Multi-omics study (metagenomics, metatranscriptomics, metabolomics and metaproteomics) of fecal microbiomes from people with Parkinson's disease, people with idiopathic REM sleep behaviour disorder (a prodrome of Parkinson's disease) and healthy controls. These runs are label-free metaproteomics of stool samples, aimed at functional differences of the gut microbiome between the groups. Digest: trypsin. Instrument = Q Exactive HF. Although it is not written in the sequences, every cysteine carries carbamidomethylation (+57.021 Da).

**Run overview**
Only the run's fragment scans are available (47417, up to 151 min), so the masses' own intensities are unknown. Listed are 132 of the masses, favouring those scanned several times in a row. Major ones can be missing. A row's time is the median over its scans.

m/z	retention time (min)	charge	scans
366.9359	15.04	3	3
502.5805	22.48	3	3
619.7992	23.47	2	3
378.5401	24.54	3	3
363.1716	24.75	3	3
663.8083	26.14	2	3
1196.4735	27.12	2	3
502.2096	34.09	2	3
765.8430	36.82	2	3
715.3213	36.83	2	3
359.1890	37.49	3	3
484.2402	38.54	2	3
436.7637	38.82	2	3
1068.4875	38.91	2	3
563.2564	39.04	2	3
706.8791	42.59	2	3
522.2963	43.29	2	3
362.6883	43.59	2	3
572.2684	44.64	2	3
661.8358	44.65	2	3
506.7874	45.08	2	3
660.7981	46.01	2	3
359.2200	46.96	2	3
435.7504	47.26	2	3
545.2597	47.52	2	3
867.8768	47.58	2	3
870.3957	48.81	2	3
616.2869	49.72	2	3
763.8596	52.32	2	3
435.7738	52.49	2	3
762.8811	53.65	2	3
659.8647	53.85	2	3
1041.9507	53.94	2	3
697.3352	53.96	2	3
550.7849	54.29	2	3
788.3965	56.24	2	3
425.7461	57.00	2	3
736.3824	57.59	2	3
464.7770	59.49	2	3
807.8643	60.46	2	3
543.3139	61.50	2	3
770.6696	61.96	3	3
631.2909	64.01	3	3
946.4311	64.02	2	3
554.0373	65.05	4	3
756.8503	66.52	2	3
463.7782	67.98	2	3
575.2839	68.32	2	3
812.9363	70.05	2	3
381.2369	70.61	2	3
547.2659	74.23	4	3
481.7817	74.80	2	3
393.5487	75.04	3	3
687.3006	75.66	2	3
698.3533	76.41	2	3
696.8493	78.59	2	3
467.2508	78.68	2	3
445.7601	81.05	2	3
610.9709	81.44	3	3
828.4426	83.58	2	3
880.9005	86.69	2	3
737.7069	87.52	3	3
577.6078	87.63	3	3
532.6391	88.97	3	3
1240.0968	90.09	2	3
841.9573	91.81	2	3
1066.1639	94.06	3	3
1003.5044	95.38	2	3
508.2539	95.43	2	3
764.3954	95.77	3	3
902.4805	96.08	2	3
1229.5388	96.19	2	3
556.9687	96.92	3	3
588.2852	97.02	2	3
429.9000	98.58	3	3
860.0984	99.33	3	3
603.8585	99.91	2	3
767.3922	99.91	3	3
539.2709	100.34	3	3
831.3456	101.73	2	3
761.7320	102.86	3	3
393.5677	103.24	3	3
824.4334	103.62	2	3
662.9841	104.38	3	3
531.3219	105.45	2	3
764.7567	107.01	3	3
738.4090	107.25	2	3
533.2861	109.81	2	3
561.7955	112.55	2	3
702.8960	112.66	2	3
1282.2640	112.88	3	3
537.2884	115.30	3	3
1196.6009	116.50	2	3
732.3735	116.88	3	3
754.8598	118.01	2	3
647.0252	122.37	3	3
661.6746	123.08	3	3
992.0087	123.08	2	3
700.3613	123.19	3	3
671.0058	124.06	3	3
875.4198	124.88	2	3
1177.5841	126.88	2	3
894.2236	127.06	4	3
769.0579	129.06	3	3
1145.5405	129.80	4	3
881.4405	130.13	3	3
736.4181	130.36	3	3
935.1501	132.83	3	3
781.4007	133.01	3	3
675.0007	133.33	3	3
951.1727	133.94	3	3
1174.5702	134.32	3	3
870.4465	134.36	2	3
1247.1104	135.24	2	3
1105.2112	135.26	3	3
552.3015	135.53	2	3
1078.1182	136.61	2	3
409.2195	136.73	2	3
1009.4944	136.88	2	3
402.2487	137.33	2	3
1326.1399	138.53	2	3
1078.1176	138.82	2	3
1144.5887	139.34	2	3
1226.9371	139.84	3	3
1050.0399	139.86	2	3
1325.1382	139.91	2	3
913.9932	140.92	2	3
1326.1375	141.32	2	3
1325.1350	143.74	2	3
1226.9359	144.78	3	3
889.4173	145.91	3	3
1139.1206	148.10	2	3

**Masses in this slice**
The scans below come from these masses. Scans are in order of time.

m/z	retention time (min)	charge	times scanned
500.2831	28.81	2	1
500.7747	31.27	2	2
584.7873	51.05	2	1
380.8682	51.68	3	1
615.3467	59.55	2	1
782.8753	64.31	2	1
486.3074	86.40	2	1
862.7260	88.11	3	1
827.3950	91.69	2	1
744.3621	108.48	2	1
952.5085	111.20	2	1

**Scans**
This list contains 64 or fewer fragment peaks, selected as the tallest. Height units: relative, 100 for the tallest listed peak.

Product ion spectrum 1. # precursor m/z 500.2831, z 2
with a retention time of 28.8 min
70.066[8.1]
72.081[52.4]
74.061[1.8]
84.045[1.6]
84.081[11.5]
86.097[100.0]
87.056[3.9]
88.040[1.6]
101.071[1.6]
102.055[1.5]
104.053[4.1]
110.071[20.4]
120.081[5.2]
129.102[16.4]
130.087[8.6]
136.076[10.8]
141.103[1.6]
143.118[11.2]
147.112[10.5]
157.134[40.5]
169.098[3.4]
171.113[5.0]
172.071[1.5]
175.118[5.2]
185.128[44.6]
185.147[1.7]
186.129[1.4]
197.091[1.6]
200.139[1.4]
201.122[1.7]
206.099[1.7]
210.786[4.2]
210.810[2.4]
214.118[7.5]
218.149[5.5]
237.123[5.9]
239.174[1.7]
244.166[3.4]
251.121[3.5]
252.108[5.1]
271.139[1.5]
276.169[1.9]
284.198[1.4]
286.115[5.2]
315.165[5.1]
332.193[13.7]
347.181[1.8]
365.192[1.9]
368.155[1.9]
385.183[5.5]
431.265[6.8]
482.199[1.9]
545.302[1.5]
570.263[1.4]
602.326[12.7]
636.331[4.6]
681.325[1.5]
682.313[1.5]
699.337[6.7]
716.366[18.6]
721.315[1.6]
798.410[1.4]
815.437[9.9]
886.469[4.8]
Annotated peaks: 86.097 = L/I immonium, 72.081 = V immonium, 185.128 = b2, 157.134 = a2, 716.366 = y7, 129.102 = y1-H2O, 332.193 = y3, 602.326 = y6, 84.081 = K-NH3 immonium, 143.118 = AV-CO internal, 147.112 = y1, 815.437 = y8, 130.087 = y1-NH3, 214.118 = VN internal, 431.265 = y4, 699.337 = y7-NH3, 218.149 = y2, 385.183 = VNGN internal, 286.115 = NGN internal, 315.165 = y3-NH3, 171.113 = AV internal, 886.469 = y9, 87.056 = N immonium, 201.122 = y2-NH3, 545.302 = y5, 271.139 = VNG internal, 172.071 = NG internal, 284.198 = b3, 200.139 = y2-H2O, 798.410 = y8-NH3
Peptide: IAVNGNVNAK
P(correct): 0.99
Runners-up: none

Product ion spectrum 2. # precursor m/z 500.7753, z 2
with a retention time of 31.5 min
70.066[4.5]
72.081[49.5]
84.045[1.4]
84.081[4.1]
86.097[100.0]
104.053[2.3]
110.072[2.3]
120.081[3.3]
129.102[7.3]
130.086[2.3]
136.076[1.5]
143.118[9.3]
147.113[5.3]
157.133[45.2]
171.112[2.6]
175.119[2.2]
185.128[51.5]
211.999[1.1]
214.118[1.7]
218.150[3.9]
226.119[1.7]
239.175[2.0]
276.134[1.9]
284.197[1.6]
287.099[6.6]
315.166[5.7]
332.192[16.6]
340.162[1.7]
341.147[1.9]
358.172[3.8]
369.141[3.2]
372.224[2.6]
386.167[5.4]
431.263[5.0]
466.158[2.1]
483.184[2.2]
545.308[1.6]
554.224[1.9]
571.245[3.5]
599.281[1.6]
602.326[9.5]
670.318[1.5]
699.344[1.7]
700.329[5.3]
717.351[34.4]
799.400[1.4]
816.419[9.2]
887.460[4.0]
Against scan 1, the neutral mass is about 0.98 Da heavier. The peaks in common include scan 1's b2, b3, y1, y2, y3, y4, y5 and y6. Shifted by that mass: that scan's y7 to 717.351, y8 to 816.419, y9 to 887.460.
Annotated peaks: 86.097 = L/I immonium, 185.128 = b2, 72.081 = V immonium, 157.133 = a2, 717.351 = y7, 332.192 = y3, 602.326 = y6, 143.118 = AV-CO internal, 816.419 = y8, 129.102 = y1-H2O, 287.099 = N(deam)GN internal, 315.166 = y3-NH3, 386.167 = VN(deam)GN internal, 147.113 = y1, 700.329 = y7-NH3, 431.263 = y4, 84.081 = K-NH3 immonium, 887.460 = y9, 218.150 = y2, 171.112 = AV internal, 130.086 = y1-NH3, 214.118 = NV internal, 545.308 = y5, 284.197 = b3, 799.400 = y8-NH3
Peptide: IAVN(deam)GNVNAK
P(correct): 0.99
Runners-up: none

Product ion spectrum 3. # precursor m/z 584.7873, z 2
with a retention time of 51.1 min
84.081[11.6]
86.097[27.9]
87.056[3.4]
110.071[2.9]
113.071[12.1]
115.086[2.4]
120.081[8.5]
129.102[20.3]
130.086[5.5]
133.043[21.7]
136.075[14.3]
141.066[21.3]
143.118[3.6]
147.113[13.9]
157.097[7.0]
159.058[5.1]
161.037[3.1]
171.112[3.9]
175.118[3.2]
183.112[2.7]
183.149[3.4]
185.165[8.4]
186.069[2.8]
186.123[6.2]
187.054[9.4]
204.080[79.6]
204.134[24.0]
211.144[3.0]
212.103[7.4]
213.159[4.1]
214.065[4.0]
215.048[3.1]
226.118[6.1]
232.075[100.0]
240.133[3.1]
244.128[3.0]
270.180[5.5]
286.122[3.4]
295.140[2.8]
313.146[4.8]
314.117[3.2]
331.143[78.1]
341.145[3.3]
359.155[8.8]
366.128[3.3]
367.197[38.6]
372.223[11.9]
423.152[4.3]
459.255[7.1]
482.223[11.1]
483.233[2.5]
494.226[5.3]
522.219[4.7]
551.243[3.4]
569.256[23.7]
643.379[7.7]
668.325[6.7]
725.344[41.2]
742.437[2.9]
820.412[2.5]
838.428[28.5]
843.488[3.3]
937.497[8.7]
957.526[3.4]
Annotated peaks: 232.075 = b2, 204.080 = a2, 331.143 = b3, 725.344 = y7, 367.197 = y3, 838.428 = y8, 86.097 = L/I immonium, 204.134 = y2, 569.256 = y5, 133.043 = a1, 129.102 = y1-H2O, 136.075 = Y immonium, 147.113 = y1, 84.081 = K-NH3 immonium, 482.223 = y4, 359.155 = GVSD internal, 937.497 = y9, 185.165 = VI-CO internal, 157.097 = GV internal, 668.325 = y6, 186.123 = y2-H2O, 226.118 = GVS-H2O internal, 270.180 = VIG internal, 130.086 = y1-NH3, 423.152 = SDYG internal, 213.159 = VI internal, 214.065 = b2-H2O, 171.112 = AV internal, 143.118 = AV-CO internal, 551.243 = y5-H2O, 366.128 = SDY internal, 244.128 = GVS internal, 483.233 = b5-H2O, 820.412 = y8-H2O
Peptide: CAVIGVSDYGK
P(correct): 0.99
Runners-up: none

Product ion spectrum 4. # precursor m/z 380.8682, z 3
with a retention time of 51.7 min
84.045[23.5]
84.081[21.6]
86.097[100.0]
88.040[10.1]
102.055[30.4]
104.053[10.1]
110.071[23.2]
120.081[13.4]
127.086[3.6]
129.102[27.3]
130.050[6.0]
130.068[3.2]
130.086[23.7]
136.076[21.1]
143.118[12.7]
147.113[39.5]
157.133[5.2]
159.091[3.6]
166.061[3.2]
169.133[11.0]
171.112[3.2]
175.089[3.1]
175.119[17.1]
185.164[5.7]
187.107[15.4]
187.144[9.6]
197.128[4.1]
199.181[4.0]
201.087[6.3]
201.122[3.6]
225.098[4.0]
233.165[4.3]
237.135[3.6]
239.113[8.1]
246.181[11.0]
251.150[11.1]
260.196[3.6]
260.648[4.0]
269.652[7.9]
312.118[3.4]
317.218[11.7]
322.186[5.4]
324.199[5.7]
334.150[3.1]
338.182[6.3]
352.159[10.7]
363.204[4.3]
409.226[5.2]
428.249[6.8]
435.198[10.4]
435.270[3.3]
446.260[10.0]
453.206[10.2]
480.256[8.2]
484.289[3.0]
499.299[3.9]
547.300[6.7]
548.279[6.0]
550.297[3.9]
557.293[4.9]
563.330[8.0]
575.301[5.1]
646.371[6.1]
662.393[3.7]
Annotated peaks: 86.097 = L/I immonium, 147.113 = y1, 102.055 = E immonium, 129.102 = y1-H2O, 130.086 = y1-NH3, 84.045 = E-H2O immonium, 110.071 = H immonium, 84.081 = K-NH3 immonium, 187.107 = a2, 143.118 = AV-CO internal, 317.218 = y3, 246.181 = y2, 352.159 = b3, 435.198 = b4-H2O, 453.206 = b4, 88.040 = a1, 446.260 = y4, 239.113 = HT internal, 428.249 = y4-H2O, 201.087 = EA internal, 338.182 = VHT internal, 548.279 = b5-H2O, 575.301 = y5, 557.293 = y5-H2O, 237.135 = VH internal, 171.112 = AV internal, 334.150 = b3-H2O
Peptide: DVHTLEEAVK
P(correct): 0.99
Runners-up: none

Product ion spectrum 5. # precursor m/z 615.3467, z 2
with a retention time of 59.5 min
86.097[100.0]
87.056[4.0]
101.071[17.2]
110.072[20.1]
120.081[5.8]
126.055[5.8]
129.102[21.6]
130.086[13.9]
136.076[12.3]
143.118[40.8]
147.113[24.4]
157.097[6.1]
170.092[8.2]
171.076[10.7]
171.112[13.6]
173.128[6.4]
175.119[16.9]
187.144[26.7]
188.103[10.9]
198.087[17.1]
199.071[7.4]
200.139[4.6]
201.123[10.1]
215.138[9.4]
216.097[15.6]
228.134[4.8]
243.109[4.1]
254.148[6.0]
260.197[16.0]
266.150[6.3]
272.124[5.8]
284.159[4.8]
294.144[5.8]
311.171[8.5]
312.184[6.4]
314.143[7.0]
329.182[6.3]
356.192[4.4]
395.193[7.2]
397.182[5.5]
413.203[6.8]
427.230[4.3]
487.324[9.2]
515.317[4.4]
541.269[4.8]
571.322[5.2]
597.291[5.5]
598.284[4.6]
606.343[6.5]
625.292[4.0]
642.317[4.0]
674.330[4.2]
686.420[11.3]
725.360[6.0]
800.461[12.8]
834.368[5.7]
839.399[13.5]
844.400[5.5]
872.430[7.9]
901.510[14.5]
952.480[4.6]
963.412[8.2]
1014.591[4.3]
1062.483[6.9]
Annotated peaks: 86.097 = L/I immonium, 187.144 = LT-CO internal, 147.113 = y1, 129.102 = y1-H2O, 101.071 = a1, 198.087 = b2-H2O, 260.197 = y2, 216.097 = b2, 901.510 = y8, 130.086 = y1-NH3, 839.399 = b8-H2O, 800.461 = y7, 686.420 = y6, 188.103 = a2, 201.123 = SL internal, 215.138 = LT internal, 487.324 = y4, 311.171 = b3-H2O, 199.071 = b2-NH3, 314.143 = NAQ internal, 413.203 = b4-NH3, 606.343 = precursor-H2O^2+, 173.128 = SL-CO internal, 329.182 = b3, 725.360 = b7-H2O, 228.134 = NI internal, 952.480 = b9-H2O, 598.284 = b6-NH3, 200.139 = NI-CO internal, 356.192 = QNI internal, 427.230 = AQNI internal, 1014.591 = y9, 243.109 = QN internal, 87.056 = N immonium
Peptide: QSLTNAQNILK
P(correct): 0.99
Runners-up: none

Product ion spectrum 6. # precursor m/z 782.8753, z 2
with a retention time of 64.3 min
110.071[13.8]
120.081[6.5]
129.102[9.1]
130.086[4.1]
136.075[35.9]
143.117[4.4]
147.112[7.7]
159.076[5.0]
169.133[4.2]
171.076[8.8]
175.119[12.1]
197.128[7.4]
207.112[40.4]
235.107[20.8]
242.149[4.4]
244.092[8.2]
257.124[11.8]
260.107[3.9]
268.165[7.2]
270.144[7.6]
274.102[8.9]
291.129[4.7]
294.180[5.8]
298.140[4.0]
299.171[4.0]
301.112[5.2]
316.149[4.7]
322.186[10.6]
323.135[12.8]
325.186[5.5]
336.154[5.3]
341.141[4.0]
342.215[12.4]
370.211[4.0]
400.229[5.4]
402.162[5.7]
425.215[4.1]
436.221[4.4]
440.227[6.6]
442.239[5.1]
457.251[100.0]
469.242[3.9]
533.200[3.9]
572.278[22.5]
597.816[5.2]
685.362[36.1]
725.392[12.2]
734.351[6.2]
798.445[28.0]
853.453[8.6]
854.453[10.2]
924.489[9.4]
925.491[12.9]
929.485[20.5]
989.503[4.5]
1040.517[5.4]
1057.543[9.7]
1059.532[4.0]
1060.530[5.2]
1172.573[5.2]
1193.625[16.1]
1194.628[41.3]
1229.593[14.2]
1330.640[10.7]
Annotated peaks: 457.251 = y4, 207.112 = a2, 685.362 = y6, 136.075 = Y immonium, 798.445 = y7, 572.278 = y5, 235.107 = b2, 929.485 = y8, 1229.593 = y11, 175.119 = y1, 1330.640 = y12, 1057.543 = y9, 274.102 = TGD internal, 244.092 = DQ internal, 440.227 = y4-NH3, 402.162 = TGDQ internal, 400.229 = y3, 1040.517 = y9-NH3, 336.154 = b3, 301.112 = GDQ internal, 1172.573 = y10, 159.076 = TG internal, 260.107 = QM internal
Peptide: AYTGDQMILDGPQR
P(correct): 0.99
Runners-up: none

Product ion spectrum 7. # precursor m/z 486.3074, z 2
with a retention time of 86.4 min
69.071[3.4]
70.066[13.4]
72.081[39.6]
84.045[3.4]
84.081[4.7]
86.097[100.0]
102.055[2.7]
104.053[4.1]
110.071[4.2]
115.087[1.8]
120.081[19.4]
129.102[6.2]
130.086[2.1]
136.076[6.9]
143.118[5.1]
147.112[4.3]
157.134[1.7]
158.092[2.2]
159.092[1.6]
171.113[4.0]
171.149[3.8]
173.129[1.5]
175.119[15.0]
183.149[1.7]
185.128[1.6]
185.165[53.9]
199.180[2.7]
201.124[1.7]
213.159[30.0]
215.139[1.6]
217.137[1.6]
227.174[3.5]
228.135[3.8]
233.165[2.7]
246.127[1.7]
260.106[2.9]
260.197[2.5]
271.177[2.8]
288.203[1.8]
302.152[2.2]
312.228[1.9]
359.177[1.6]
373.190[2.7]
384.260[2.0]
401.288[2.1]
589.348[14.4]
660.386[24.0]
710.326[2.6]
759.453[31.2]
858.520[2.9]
Annotated peaks: 86.097 = L/I immonium, 185.165 = a2, 72.081 = V immonium, 759.453 = y7, 213.159 = b2, 660.386 = y6, 175.119 = y1, 589.348 = y5, 143.118 = VA-CO internal, 104.053 = M immonium, 171.113 = VA internal, 228.135 = VAG internal, 227.174 = LL internal, 858.520 = y8, 260.106 = AGM internal, 271.177 = y2-NH3, 199.180 = LL-CO internal, 373.190 = AGML internal, 158.092 = y1-NH3, 302.152 = GML internal, 401.288 = y3, 384.260 = y3-NH3, 312.228 = b3, 288.203 = y2, 359.177 = VAGM internal
Peptide: IVVAGMLLR
P(correct): 0.99
Runners-up: none

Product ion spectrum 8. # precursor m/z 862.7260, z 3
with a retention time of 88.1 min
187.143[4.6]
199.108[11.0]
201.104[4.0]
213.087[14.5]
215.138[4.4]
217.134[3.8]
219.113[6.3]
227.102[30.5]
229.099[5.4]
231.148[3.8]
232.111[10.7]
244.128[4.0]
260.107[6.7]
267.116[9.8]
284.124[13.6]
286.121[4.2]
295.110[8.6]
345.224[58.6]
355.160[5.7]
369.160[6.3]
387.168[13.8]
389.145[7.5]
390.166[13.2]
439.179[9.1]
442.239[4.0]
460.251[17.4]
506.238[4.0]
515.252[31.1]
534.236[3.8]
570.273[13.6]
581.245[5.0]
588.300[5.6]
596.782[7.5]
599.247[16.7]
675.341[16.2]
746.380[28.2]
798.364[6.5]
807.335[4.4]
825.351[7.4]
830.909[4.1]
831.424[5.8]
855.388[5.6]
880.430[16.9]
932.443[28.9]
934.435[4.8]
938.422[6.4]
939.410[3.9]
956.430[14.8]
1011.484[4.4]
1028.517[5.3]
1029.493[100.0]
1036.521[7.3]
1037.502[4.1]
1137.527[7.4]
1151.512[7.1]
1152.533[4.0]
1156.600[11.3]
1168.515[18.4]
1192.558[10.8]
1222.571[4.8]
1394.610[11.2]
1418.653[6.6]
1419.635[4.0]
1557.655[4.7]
Annotated peaks: 1029.493 = y10, 345.224 = y3, 515.252 = y10^2+, 227.102 = PE internal, 932.443 = y9, 746.380 = y7, 1168.515 = b10, 460.251 = y4, 599.247 = PMGTPD internal, 675.341 = y6, 956.430 = b8, 213.087 = PD internal, 387.168 = PMGT internal, 284.124 = PAD internal, 570.273 = b4, 390.166 = PEY internal, 1394.610 = b12, 199.108 = TP internal, 1192.558 = y11, 267.116 = YM-CO internal, 439.179 = PDPE internal, 295.110 = YM internal, 596.782 = y11^2+, 1418.653 = y13, 798.364 = b6, 938.422 = b8-H2O, 355.160 = PADA internal, 855.388 = b7, 229.099 = PM internal, 1011.484 = y10-H2O, 286.121 = PMG internal, 201.104 = PM-CO internal, 442.239 = y4-H2O, 939.410 = b8-NH3
Peptide: KYMFPMGTPDPEYPADASQN(deam)GIR
P(correct): 0.99
Runners-up: none

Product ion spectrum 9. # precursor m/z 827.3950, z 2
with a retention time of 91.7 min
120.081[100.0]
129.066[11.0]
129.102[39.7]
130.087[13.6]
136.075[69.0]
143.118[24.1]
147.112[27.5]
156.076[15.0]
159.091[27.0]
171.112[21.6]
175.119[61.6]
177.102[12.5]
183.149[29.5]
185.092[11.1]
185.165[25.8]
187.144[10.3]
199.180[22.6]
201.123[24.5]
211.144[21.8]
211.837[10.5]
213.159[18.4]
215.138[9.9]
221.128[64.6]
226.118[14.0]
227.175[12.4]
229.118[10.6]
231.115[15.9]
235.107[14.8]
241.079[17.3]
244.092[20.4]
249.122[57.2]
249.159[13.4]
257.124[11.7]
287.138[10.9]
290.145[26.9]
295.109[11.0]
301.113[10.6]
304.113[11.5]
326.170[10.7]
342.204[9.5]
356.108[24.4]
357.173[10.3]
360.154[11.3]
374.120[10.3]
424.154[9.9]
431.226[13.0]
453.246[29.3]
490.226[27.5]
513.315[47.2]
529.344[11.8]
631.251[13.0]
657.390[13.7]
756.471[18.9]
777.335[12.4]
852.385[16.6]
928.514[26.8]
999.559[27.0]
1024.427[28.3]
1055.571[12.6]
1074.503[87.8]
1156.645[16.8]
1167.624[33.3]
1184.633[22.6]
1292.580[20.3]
Annotated peaks: 120.081 = F immonium, 1074.503 = y10, 221.128 = a2, 175.119 = y1, 249.122 = b2, 490.226 = y4, 290.145 = y2, 1292.580 = y12, 231.115 = b2-H2O, 431.226 = b4-H2O, 777.335 = y7
Peptide: TFISMPSLTADAEDR
P(correct): 0.90
Runners-up: none

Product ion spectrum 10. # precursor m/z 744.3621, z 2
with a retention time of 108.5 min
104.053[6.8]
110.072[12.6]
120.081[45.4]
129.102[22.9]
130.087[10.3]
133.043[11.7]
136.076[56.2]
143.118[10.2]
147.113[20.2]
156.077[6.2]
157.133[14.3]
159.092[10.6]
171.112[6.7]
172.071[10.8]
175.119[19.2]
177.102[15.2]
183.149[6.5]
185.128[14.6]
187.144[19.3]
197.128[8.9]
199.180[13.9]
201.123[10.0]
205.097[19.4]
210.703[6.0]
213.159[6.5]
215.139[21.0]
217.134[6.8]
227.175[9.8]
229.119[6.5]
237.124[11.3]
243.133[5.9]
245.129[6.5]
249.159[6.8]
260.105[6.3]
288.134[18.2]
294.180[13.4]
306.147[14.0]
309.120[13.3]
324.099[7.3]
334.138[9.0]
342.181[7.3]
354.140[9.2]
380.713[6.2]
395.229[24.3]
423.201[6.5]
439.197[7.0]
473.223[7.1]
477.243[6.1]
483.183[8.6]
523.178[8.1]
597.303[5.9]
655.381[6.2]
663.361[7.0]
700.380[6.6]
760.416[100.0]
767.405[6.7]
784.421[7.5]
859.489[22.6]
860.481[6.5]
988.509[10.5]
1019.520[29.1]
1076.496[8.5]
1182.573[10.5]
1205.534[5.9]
Annotated peaks: 760.416 = y6, 136.076 = Y immonium, 120.081 = F immonium, 1019.520 = y8, 859.489 = y7, 205.097 = b2, 175.119 = y1, 288.134 = b3-H2O, 177.102 = a2, 306.147 = b3, 294.180 = VPP internal, 133.043 = C(cam) immonium, 1182.573 = y9, 197.128 = VP internal, 342.181 = PPF internal, 324.099 = YC internal, 473.223 = PPFM internal, 663.361 = y5, 104.053 = M immonium, 217.134 = PF-CO internal, 245.129 = PF internal, 260.105 = CV internal, 380.713 = y6^2+
Peptide: GFTYCVPPFMIR
P(correct): 0.99
Runners-up: none

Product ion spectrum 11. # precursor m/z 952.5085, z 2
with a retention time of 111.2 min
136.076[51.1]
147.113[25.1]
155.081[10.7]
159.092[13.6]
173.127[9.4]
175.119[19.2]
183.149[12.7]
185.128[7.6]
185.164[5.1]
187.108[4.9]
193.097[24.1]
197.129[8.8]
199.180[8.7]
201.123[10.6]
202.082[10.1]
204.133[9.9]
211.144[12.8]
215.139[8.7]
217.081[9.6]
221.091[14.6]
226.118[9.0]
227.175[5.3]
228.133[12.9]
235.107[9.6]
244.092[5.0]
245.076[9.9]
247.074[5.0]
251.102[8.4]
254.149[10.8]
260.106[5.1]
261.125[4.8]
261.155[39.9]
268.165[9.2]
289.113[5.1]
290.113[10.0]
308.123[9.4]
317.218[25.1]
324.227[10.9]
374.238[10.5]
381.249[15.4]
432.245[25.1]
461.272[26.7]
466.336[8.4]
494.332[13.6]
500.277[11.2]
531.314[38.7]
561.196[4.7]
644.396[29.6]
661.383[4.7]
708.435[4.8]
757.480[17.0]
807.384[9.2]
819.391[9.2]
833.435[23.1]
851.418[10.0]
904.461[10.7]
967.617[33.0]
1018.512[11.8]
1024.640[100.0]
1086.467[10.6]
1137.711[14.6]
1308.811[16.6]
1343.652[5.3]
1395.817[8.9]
Annotated peaks: 1024.640 = y10, 136.076 = Y immonium, 531.314 = y5, 967.617 = y9, 644.396 = y6, 317.218 = y3, 432.245 = y4, 147.113 = y1, 193.097 = a2, 757.480 = y7, 381.249 = IGPL internal, 221.091 = b2, 1137.711 = y11, 228.133 = NI internal, 211.144 = PL internal, 183.149 = PL-CO internal, 324.227 = PLL internal, 155.081 = GP internal, 202.082 = SN internal, 290.113 = b3-H2O, 308.123 = b3, 268.165 = IGP internal, 1395.817 = y14, 199.180 = LL-CO internal, 251.102 = YS internal, 227.175 = LL internal, 289.113 = SSN internal
Peptide: GYSSNSGNIGPLLIVDGLK
P(correct): 0.99
Runners-up: none

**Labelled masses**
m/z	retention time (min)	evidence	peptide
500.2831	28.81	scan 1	IAVNGNVNAK
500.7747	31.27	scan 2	IAVN(deam)GNVNAK
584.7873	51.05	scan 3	CAVIGVSDYGK
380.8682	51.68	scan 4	DVHTLEEAVK
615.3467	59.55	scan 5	QSLTNAQNILK
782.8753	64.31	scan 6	AYTGDQMILDGPQR
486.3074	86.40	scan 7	IVVAGMLLR
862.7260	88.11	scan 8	KYMFPMGTPDPEYPADASQN(deam)GIR
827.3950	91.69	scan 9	TFISMPSLTADAEDR
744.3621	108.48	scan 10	GFTYCVPPFMIR
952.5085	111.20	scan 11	GYSSNSGNIGPLLIVDGLK